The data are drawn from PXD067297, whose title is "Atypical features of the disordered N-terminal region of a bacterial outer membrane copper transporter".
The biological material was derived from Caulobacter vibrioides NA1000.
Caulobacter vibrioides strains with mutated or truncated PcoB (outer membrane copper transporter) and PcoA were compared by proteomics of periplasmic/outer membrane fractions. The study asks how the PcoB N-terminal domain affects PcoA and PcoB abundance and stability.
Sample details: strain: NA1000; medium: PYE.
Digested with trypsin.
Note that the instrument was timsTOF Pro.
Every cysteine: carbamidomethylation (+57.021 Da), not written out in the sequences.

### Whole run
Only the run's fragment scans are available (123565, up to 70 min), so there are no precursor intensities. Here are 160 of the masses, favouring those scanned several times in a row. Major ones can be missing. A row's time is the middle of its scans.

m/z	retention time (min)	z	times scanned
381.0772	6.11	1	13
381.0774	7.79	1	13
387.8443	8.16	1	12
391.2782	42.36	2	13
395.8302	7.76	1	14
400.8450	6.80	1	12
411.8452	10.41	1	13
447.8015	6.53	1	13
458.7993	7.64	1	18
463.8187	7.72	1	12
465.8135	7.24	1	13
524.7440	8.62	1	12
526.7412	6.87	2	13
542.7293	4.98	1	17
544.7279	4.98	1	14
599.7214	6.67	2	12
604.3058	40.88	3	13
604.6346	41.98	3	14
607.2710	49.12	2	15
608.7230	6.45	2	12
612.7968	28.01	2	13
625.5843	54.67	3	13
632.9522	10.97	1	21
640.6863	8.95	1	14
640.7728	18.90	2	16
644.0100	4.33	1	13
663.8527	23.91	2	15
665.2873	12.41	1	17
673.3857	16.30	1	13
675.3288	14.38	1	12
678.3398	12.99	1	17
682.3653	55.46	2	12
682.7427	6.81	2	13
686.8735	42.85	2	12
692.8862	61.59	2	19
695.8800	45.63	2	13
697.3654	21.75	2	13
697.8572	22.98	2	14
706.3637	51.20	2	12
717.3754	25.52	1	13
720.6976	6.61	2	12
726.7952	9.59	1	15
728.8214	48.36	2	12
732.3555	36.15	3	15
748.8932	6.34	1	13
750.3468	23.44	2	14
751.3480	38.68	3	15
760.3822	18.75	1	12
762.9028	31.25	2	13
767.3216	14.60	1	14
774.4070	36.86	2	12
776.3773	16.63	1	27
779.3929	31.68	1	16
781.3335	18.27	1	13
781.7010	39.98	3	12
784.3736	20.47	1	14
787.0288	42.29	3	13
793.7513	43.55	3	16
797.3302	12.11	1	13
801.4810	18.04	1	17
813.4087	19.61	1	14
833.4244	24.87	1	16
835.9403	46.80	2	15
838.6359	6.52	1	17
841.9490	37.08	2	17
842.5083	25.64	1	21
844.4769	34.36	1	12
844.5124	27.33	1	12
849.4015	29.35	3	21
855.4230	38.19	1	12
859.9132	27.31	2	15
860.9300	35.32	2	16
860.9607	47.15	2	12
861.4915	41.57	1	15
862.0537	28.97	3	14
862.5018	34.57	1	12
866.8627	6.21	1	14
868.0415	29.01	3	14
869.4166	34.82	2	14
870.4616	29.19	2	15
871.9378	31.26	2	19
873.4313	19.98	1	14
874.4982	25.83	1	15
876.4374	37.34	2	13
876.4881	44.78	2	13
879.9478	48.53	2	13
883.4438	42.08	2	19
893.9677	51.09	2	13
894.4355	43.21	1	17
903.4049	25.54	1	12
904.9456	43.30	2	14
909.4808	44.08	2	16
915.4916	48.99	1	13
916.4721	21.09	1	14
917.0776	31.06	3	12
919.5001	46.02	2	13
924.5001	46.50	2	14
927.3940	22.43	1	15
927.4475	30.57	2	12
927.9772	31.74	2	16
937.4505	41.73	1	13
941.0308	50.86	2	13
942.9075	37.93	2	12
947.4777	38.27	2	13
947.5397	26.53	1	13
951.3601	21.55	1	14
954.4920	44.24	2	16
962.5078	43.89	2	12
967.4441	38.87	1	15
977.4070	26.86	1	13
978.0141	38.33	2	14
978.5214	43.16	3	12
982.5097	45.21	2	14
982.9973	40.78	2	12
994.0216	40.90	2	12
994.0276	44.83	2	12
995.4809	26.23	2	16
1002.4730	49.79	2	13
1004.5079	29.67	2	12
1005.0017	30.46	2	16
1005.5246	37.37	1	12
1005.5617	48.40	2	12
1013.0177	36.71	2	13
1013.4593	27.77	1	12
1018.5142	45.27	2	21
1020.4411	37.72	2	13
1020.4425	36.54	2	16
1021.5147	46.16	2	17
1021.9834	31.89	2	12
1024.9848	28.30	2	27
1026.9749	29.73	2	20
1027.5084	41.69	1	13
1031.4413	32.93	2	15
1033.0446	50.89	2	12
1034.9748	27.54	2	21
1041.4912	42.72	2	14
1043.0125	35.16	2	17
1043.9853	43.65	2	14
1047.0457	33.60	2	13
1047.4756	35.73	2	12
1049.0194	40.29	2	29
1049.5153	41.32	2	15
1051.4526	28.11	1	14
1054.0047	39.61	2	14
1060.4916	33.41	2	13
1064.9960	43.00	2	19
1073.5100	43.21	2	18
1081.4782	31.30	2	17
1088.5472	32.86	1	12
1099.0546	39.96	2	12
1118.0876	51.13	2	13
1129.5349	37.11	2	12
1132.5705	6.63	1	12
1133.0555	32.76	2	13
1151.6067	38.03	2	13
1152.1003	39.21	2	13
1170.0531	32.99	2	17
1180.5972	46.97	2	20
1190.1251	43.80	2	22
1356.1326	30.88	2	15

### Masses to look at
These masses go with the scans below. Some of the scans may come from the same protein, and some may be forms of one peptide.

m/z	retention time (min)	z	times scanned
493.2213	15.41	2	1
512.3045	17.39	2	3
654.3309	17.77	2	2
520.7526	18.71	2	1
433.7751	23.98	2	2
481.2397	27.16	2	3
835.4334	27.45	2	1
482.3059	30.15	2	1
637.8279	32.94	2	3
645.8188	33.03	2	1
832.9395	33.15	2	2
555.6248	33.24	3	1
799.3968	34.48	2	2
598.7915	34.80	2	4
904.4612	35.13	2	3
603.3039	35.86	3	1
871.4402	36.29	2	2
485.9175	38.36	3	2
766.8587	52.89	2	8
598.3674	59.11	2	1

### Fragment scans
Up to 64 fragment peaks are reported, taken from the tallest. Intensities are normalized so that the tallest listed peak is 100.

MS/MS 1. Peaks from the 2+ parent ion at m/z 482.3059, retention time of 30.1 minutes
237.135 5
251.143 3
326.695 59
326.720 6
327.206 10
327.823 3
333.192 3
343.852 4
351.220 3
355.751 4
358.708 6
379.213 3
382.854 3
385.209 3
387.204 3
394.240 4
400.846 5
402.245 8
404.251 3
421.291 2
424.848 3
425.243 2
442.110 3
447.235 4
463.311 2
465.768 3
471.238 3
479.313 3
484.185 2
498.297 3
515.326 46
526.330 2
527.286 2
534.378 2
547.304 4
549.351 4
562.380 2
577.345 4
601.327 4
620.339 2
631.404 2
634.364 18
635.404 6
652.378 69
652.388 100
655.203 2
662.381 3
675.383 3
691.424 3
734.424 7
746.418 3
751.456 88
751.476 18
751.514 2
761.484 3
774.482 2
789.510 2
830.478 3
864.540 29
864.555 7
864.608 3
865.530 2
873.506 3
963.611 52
Matched peaks: 402.245 [y3], 515.326 [y4], 652.388 [y5], 326.695 [y5++], 751.456 [y6], 864.540 [y7], 562.380 [b5], 789.510 [b7], 498.297 [y4-NH3], 734.424 [y6-NH3], 534.378 [a5], 963.611 [p], 237.135 [int. VH]
Candidates:
1) VLVHLNLR, probability 99%
From: Pyrimidine 5'-nucleotidase family protein (CCNA_00284, A0A0H3C5K2)

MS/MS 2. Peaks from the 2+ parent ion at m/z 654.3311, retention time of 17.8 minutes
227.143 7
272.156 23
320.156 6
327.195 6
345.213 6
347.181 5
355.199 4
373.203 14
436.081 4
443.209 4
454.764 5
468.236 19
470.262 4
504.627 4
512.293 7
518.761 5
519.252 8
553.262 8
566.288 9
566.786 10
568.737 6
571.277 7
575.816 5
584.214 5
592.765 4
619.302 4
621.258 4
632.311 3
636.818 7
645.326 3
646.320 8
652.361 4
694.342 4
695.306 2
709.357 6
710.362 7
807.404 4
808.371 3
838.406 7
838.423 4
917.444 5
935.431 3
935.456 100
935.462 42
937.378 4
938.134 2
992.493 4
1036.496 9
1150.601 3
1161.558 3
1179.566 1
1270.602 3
Matched peaks: 709.357 [y7], 838.406 [y8], 935.456 [y9], 468.236 [y9++], 1036.496 [y10], 518.761 [y10++], 272.156 [b3], 373.203 [b4], 470.262 [b5], 1161.558 [b12], 917.444 [y9-H2O], 566.288 [y11-H2O++], 566.786 [y11-NH3++], 355.199 [b4-H2O], 345.213 [a4], 645.326 [p-H2O++]
Candidates:
1) SALTPEGPAEHAK, probability 90%
From: Cold shock protein cspD (cspD, A0A0H3C7D5)

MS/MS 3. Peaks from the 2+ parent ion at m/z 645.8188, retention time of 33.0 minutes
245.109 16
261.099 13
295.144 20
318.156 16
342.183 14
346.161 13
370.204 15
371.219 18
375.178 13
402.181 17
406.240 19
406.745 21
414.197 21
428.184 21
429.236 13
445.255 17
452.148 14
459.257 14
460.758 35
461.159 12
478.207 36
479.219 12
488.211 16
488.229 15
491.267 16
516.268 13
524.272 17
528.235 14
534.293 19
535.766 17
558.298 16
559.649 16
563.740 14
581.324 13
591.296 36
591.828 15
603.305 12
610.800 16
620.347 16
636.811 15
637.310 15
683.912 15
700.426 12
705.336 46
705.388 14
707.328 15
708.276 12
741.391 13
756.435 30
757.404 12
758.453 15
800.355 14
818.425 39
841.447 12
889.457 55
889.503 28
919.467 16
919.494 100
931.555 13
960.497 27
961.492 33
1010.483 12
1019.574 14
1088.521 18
Matched peaks: 478.207 [y4], 591.296 [y5], 705.336 [y6], 818.425 [y7], 889.457 [y8], 960.497 [y9], 402.181 [b4], 636.811 [p-H2O++], 637.310 [p-NH3++]
Candidates:
1) AMQAALNLGMDR, probability 99%
From: 7-cyano-7-deazaguanine synthase (queC, B8H3X3)

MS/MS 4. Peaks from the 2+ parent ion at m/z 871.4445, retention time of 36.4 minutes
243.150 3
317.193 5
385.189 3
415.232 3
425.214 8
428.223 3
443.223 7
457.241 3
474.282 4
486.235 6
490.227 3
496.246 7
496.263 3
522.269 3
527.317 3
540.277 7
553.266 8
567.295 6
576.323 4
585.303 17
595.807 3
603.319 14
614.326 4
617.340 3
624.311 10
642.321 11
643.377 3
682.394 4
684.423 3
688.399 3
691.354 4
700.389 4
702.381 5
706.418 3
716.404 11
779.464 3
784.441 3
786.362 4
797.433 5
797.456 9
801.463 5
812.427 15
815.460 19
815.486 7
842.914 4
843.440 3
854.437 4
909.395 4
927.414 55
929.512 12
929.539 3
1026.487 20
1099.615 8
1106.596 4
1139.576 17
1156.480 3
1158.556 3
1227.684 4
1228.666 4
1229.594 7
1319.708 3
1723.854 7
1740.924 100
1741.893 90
Matched peaks: 927.414 [y10], 1026.487 [y11], 1139.576 [y12], 603.319 [b6], 716.404 [b7], 815.460 [b8], 1106.596 [b11], 1319.708 [b14], 909.395 [y10-H2O], 385.189 [b4-H2O], 486.235 [b5-H2O], 585.303 [b6-H2O], 797.456 [b8-H2O]
Candidates:
1) LGMTTVLVGPHAAASTSE, probability 90%
From: Pyrimidine 5'-nucleotidase family protein (CCNA_00284, A0A0H3C5K2)

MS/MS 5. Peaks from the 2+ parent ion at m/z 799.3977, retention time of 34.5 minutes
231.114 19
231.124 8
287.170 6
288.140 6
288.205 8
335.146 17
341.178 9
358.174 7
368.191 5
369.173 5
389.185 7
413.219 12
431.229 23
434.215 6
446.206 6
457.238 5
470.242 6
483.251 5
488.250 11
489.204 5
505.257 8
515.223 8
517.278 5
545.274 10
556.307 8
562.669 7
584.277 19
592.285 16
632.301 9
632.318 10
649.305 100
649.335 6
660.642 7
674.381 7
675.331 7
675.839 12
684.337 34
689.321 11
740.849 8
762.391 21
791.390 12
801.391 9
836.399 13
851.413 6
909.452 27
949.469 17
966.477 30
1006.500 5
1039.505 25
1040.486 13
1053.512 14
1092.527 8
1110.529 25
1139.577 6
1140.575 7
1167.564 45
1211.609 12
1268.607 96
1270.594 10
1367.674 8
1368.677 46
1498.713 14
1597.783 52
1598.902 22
Matched peaks: 335.146 [y2], 434.215 [y3], 505.257 [y4], 592.285 [y5], 649.305 [y6], 762.391 [y7], 909.452 [y8], 966.477 [y9], 1053.512 [y10], 1110.529 [y11], 1167.564 [y12], 584.277 [y12++], 1268.607 [y13], 1367.674 [y14], 684.337 [y14++], 1498.713 [y15], 231.114 [b2], 431.229 [b4], 488.250 [b5], 545.274 [b6], 632.301 [b7], 689.321 [b8], 836.399 [b9], 949.469 [b10], 1006.500 [b11], 1092.527 [y11-H2O], 675.331 [y14-H2O++], 675.839 [y14-NH3++], 740.849 [y15-H2O++], 413.219 [b4-H2O], 470.242 [b5-H2O], 517.278 [a6], 1597.783 [p], 389.185 [int. MVTG]
Candidates:
1) VMVTGGSGFIGSAVCR, probability 99%
From: dTDP-glucose 4,6-dehydratase (rfbB, A0A0H3CDX1)

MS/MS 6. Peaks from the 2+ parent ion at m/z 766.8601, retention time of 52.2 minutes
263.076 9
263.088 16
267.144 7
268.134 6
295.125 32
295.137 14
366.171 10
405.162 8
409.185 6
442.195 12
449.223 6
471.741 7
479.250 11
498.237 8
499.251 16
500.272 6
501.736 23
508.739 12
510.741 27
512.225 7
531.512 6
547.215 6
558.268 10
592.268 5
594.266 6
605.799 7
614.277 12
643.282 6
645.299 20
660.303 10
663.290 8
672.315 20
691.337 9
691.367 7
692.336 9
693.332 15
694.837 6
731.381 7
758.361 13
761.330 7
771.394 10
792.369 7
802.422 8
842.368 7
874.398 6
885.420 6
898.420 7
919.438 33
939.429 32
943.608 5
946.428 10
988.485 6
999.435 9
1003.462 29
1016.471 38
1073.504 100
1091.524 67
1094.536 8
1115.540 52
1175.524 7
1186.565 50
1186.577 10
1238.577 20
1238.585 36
Matched peaks: 295.125 [y2], 442.195 [y3], 614.277 [y5], 842.368 [y7], 939.429 [y8], 366.171 [b3], 479.250 [b4], 691.337 [b6], 919.438 [b8], 510.741 [b9++], 1091.524 [b10], 1238.585 [b11], 693.332 [b12++], 501.736 [b9-H2O++], 1073.504 [b10-H2O], 498.237 [int. PPMTA], 645.299 [int. PPMTAF]
Candidates:
1) LHDIDPPMTAFFE, probability 99%
From: Pyrimidine 5'-nucleotidase family protein (CCNA_00284, A0A0H3C5K2)

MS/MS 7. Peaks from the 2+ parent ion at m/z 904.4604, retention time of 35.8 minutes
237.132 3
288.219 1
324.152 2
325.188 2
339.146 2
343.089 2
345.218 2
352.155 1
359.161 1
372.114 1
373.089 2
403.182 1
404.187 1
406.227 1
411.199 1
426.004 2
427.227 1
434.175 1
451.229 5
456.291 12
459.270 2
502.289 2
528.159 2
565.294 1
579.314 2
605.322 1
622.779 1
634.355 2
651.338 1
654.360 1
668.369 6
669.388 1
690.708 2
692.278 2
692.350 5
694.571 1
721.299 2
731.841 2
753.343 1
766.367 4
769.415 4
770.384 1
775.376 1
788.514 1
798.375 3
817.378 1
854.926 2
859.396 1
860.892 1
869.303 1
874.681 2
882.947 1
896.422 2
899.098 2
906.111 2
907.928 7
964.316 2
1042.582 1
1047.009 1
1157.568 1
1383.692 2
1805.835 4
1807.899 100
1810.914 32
Matched peaks: 456.291 [y4], 668.369 [y6], 769.415 [y7], 1157.568 [y10], 854.926 [y15++], 237.132 [b2], 352.155 [b3], 451.229 [b4], 651.338 [b6], 766.367 [b7], 817.378 [b15++], 1807.899 [p]
Candidates:
1) VHDVSLDCLTPDPALR, probability 90%
From: Pyrimidine 5'-nucleotidase family protein (CCNA_00284, A0A0H3C5K2)

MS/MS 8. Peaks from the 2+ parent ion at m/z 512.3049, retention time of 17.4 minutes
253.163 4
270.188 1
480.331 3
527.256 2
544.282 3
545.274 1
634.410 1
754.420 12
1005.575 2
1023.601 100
Matched peaks: 544.282 [y5], 754.420 [y7], 270.188 [b2], 480.331 [b4], 634.410 [b6], 527.256 [y5-NH3], 253.163 [b2-NH3], 1023.601 [p]
Candidates:
1) LRPIPGQSR, probability 90%
From: dTDP-glucose 4,6-dehydratase (rfbB, A0A0H3CDX1)

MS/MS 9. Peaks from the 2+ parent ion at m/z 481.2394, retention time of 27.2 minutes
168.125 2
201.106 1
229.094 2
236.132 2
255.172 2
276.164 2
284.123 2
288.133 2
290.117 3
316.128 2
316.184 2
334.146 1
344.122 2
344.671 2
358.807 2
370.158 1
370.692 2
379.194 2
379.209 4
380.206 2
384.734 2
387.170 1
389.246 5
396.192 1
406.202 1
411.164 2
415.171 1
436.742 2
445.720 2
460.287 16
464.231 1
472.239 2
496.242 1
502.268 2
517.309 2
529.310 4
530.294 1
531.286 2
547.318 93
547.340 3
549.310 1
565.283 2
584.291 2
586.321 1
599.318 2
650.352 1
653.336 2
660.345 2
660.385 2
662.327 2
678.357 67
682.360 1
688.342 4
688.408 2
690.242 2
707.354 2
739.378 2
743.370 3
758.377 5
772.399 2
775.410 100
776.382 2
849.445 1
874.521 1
Matched peaks: 276.164 [y2], 389.246 [y3], 460.287 [y4], 547.318 [y5], 678.357 [y6], 775.410 [y7], 445.720 [y8++], 284.123 [b3], 415.171 [b4], 529.310 [y5-H2O], 530.294 [y5-NH3], 660.345 [y6-H2O], 758.377 [y7-NH3], 379.209 [y7-H2O++], 387.170 [a4], 472.239 [p-H2O++], 290.117 [int. MSA]
Candidates:
1) ADPMSALTR, probability 99%
From: Phosphate-specific transport system accessory protein PhoU homolog (phoU, B8GYG5)

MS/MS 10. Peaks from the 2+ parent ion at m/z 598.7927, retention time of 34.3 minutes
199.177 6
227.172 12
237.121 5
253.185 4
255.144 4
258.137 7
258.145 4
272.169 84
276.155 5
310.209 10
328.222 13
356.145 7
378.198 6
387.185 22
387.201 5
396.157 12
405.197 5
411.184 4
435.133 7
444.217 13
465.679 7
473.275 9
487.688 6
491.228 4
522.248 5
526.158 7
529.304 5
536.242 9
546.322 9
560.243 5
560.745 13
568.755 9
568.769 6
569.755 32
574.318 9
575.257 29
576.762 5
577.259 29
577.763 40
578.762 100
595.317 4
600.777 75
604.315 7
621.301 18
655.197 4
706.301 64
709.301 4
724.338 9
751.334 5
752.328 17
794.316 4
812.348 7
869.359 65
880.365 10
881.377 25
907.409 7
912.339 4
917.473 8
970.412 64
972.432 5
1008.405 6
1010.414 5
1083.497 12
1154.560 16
Matched peaks: 272.169 [y2], 387.201 [y3], 444.217 [y4], 575.257 [y5], 706.301 [y6], 869.359 [y7], 970.412 [y8], 1083.497 [y9], 227.172 [b2], 328.222 [b3], 255.144 [y2-NH3], 310.209 [b3-H2O], 473.275 [b4-H2O], 604.315 [b5-H2O], 907.409 [b8-H2O], 199.177 [a2], 378.198 [int. LTY], 396.157 [int. TYM], 435.133 [int. MMGD]
Candidates:
1) LLTYMMGDPR, probability 99%
From: Phosphate-specific transport system accessory protein PhoU homolog (phoU, B8GYG5)

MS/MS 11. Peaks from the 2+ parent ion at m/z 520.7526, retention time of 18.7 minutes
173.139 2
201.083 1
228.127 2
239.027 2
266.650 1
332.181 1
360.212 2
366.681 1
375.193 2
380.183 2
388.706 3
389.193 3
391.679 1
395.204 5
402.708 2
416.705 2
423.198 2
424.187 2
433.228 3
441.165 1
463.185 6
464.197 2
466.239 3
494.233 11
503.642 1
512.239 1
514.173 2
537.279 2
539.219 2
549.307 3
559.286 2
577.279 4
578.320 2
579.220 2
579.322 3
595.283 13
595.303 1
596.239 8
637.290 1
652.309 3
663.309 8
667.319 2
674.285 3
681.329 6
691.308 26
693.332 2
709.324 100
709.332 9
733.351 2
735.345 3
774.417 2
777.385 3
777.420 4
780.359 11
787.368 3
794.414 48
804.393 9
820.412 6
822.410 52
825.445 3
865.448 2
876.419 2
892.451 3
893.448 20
Matched peaks: 332.181 [y3], 423.198 [b4], 494.233 [b5], 595.283 [b6], 709.324 [b7], 822.410 [b8], 893.448 [b9], 691.308 [b7-H2O], 804.393 [b8-H2O], 876.419 [b9-NH3], 395.204 [a4], 466.239 [a5], 681.329 [a7], 794.414 [a8], 865.448 [a9], 512.239 [p-NH3++]
Candidates:
1) IGDHATNIAE, probability 99%
From: Phosphate-specific transport system accessory protein PhoU homolog (phoU, B8GYG5)

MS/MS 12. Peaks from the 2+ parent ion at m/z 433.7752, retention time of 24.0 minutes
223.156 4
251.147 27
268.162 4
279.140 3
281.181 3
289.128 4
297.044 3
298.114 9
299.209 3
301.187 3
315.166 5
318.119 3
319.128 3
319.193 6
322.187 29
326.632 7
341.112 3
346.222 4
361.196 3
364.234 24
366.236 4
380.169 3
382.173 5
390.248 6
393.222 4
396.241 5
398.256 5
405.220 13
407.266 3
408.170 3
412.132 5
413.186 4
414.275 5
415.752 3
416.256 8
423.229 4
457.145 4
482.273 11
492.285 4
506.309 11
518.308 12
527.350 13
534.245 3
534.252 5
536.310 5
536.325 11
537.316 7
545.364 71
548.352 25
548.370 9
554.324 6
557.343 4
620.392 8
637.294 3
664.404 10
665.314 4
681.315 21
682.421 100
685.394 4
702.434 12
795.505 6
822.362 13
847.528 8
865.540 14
Matched peaks: 319.193 [y3], 545.364 [y5], 682.421 [y6], 795.505 [y7], 398.256 [y7++], 322.187 [b3], 548.352 [b5], 301.187 [y3-H2O], 527.350 [y5-H2O], 664.404 [y6-H2O], 702.434 [b7-H2O], 223.156 [int. LH-CO], 251.147 [int. LH], 364.234 [int. LHL]
Candidates:
1) ALHLIATK, probability 90%
From: dTDP-glucose 4,6-dehydratase (rfbB, A0A0H3CDX1)

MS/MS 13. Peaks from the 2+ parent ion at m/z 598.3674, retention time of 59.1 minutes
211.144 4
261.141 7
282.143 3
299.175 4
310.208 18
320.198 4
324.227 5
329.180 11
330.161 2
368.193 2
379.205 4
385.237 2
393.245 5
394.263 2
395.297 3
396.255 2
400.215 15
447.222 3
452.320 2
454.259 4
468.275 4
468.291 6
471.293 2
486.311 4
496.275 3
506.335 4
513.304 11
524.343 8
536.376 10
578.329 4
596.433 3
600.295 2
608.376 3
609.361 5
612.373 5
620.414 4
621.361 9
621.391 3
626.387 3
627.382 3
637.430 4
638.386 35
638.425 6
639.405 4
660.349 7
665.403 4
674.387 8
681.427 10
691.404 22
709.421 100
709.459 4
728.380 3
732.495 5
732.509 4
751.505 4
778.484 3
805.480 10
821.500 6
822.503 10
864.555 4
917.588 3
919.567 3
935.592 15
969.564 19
Matched peaks: 261.141 [y2], 660.349 [y6], 969.564 [y9], 324.227 [b3], 536.376 [b5], 637.430 [b6], 864.555 [b8], 935.592 [b9], 732.495 [b7-H2O], 917.588 [b9-H2O]
Candidates:
1) LIPLVTLNALE, probability 99%
From: dTDP-glucose 4,6-dehydratase (rfbB, A0A0H3CDX1)

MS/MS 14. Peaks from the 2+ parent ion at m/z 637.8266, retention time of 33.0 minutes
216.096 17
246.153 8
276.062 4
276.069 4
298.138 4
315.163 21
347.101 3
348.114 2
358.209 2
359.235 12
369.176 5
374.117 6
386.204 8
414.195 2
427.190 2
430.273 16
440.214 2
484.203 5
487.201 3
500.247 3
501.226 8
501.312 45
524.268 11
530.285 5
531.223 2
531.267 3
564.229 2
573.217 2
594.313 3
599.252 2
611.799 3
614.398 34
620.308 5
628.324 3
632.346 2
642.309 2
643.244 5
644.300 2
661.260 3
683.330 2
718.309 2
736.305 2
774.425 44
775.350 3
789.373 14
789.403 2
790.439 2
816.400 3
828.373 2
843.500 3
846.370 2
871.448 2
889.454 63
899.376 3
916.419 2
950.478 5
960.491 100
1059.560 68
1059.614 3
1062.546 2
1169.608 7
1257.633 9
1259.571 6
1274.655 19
Matched peaks: 246.153 [y2], 359.235 [y3], 430.273 [y4], 501.312 [y5], 614.398 [y6], 774.425 [y7], 889.454 [y8], 960.491 [y9], 1059.560 [y10], 530.285 [y10++], 594.313 [y11++], 216.096 [b2], 315.163 [b3], 386.204 [b4], 501.226 [b5], 661.260 [b6], 916.419 [b9], 871.448 [y8-H2O], 1169.608 [y11-H2O], 298.138 [b3-NH3], 369.176 [b4-NH3], 484.203 [b5-NH3], 643.244 [b6-H2O], 899.376 [b9-NH3], 358.209 [a4], 1274.655 [p], 276.062 [int. DC], 347.101 [int. ADC], 414.195 [int. QVAD]
Candidates:
1) SQVADCIAAIAR, probability 99%
From: Phosphate-specific transport system accessory protein PhoU homolog (phoU, B8GYG5)

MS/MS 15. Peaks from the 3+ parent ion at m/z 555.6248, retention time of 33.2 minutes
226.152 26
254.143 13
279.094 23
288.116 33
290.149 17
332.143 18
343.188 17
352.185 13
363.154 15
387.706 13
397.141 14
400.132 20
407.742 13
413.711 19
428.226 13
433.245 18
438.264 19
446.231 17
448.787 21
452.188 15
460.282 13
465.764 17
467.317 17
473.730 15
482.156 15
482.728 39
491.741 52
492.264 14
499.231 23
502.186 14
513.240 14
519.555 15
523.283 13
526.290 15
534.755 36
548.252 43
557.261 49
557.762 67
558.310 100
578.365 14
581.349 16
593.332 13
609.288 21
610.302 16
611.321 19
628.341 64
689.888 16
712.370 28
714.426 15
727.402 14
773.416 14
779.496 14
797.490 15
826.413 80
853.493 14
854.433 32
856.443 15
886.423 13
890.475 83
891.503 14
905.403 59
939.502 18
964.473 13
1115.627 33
Matched peaks: no assignments
Candidates: no peptide assigned

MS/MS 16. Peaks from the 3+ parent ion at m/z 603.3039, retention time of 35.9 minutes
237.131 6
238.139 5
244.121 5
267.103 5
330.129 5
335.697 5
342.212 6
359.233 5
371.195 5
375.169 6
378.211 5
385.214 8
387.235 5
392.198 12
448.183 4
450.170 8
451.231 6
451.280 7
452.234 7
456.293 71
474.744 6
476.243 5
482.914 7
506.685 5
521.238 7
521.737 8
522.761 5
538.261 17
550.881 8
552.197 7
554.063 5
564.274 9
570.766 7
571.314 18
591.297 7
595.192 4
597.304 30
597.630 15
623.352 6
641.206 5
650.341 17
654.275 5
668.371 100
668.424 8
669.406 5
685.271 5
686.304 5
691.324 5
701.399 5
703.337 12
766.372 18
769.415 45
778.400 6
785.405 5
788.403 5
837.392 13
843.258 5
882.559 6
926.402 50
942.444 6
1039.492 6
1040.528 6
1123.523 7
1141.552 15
Same neutral mass as scan 7, in a different charge state and at about the same time. Shared peaks include scan 7's b2, b4, b7, y4, y6 and y7.
Matched peaks: 359.233 [y3], 456.293 [y4], 571.314 [y5], 668.371 [y6], 769.415 [y7], 385.214 [y7++], 237.131 [b2], 451.231 [b4], 538.261 [b5], 766.372 [b7], 926.402 [b8], 1039.492 [b9], 570.766 [b10++], 342.212 [y3-NH3], 597.304 [p-H2O+++], 597.630 [p-NH3+++], 375.169 [int. CLT]
Candidates:
1) VHDVSLDCLTPDPALR, probability 99%
From: Pyrimidine 5'-nucleotidase family protein (CCNA_00284, A0A0H3C5K2)

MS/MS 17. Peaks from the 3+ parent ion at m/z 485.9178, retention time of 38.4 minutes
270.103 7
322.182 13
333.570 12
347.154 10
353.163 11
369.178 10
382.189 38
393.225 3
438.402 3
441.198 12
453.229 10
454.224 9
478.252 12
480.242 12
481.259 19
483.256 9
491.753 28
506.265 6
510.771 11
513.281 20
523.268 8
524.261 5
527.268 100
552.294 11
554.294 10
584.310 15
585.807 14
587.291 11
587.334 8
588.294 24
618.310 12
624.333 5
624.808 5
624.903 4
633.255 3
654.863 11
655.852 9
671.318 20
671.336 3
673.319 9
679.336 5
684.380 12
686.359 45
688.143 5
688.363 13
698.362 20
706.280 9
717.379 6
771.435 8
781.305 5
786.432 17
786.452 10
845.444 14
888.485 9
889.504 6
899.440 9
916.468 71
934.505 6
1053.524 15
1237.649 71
Matched peaks: 671.318 [y6], 587.291 [b5], 686.359 [b6], 916.468 [b8], 1053.524 [b9], 527.268 [b9++], 1237.649 [b11], 899.440 [b8-NH3], 480.242 [p-NH3+++], 382.189 [int. MHL], 393.225 [int. HLAA], 453.229 [int. MHLA], 481.259 [int. VMHL]
Candidates:
1) AFRPDVVMHLAAE, probability 99%
From: dTDP-glucose 4,6-dehydratase (rfbB, A0A0H3CDX1)

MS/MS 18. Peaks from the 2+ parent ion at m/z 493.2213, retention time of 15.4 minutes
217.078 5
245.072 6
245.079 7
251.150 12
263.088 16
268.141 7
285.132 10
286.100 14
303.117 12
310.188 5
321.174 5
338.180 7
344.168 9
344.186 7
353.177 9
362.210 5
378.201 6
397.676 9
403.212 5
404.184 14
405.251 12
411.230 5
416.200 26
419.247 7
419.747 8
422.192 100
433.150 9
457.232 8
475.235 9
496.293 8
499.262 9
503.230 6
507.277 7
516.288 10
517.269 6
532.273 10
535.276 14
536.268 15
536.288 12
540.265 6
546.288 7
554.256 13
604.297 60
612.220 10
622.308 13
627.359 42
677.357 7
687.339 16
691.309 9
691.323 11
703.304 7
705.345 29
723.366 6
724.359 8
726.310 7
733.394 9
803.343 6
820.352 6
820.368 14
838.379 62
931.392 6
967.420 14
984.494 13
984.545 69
Matched peaks: 263.088 [y2], 285.132 [b2], 422.192 [b3], 535.276 [b4], 268.141 [b4++], 622.308 [b5], 723.366 [b6], 838.379 [b7], 245.079 [y2-H2O], 433.150 [y4-H2O], 820.352 [y7-H2O], 404.184 [b3-H2O], 517.269 [b4-H2O], 604.297 [b5-H2O], 705.345 [b6-H2O], 353.177 [b6-H2O++], 820.368 [b7-H2O], 251.150 [int. HI], 338.180 [int. HIS]
Candidates:
1) FHHISTDE, probability 98%
From: dTDP-glucose 4,6-dehydratase (rfbB, A0A0H3CDX1)

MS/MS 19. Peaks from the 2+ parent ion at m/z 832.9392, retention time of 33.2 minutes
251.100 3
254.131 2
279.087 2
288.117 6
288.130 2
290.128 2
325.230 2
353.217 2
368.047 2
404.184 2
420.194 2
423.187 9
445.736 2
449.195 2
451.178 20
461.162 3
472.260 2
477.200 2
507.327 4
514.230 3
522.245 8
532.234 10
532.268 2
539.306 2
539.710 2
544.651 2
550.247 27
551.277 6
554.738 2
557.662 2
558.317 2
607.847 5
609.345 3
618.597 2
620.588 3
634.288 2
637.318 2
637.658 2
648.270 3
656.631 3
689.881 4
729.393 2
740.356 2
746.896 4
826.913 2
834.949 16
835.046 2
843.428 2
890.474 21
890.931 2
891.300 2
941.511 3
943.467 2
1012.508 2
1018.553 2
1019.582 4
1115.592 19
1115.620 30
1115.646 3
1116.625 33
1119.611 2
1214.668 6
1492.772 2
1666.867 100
Matched peaks: 890.474 [y8], 445.736 [y8++], 1018.553 [y9], 1115.620 [y10], 558.317 [y10++], 1214.668 [y11], 607.847 [y11++], 1492.772 [y13], 746.896 [y13++], 288.117 [b3], 451.178 [b4], 550.247 [b5], 943.467 [b9], 420.194 [y3-NH3], 532.234 [b5-H2O], 423.187 [a4], 353.217 [int. PALA], 507.327 [int. PKPAL], 1116.625 [y10 iso1]
Candidates:
1) TADYVPKPALATFDR, probability 80%
From: Pyrimidine 5'-nucleotidase family protein (CCNA_00284, A0A0H3C5K2), if the peptide is right

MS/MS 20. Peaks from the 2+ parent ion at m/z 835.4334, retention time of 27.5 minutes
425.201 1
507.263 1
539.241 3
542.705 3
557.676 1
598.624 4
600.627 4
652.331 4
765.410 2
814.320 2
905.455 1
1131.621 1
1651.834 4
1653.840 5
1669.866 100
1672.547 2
Matched peaks: 425.201 [y3], 539.241 [y4], 652.331 [y5], 765.410 [y6], 507.263 [b5], 905.455 [b9], 1131.621 [b11], 1669.866 [p]
Candidates:
1) HLAGQNNVAILNYDK, probability 90%
From: dTDP-glucose 4,6-dehydratase (rfbB, A0A0H3CDX1)

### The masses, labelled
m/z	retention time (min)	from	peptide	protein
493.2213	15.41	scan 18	FHHISTDE	rfbB
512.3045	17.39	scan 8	LRPIPGQSR	rfbB
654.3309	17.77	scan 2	SALTPEGPAEHAK	cspD
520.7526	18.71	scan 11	IGDHATNIAE	phoU
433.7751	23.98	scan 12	ALHLIATK	rfbB
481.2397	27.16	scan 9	ADPMSALTR	phoU
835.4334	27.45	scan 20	HLAGQNNVAILNYDK	rfbB
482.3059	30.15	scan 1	VLVHLNLR	Pyrimidine 5'-nucleotidase family protein (A0A0H3C5K2)
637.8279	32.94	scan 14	SQVADCIAAIAR	phoU
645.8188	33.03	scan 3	AMQAALNLGMDR	queC
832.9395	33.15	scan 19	TADYVPKPALATFDR (uncertain)	Pyrimidine 5'-nucleotidase family protein (A0A0H3C5K2), if the peptide is right
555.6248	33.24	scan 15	unknown	-
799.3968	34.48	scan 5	VMVTGGSGFIGSAVCR	rfbB
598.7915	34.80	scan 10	LLTYMMGDPR	phoU
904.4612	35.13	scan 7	VHDVSLDCLTPDPALR	Pyrimidine 5'-nucleotidase family protein (A0A0H3C5K2)
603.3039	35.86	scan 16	VHDVSLDCLTPDPALR	Pyrimidine 5'-nucleotidase family protein (A0A0H3C5K2)
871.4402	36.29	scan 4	LGMTTVLVGPHAAASTSE	Pyrimidine 5'-nucleotidase family protein (A0A0H3C5K2)
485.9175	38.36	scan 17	AFRPDVVMHLAAE	rfbB
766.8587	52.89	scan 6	LHDIDPPMTAFFE	Pyrimidine 5'-nucleotidase family protein (A0A0H3C5K2)
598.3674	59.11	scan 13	LIPLVTLNALE	rfbB

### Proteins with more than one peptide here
- Scans 1, 4, 6, 7 and 16: 4 peptides of Pyrimidine 5'-nucleotidase family protein (CCNA_00284, A0A0H3C5K2). These scans cover residues 82-97, 121-128, 157-169 and 181-198 of its 221 residues. Scan 19 may belong here too.
- Scans 5, 8, 12, 13, 17, 18 and 20: 7 peptides of dTDP-glucose 4,6-dehydratase (rfbB, A0A0H3CDX1). These scans cover residues 8-38, 76-88, 133-140, 203-213, 238-245 and 276-284 of its 356 residues.
- Scans 9, 10, 11 and 14: 4 peptides of Phosphate-specific transport system accessory protein PhoU homolog (phoU, B8GYG5). These scans cover residues 29-40, 114-122, 171-180 and 198-207 of its 230 residues.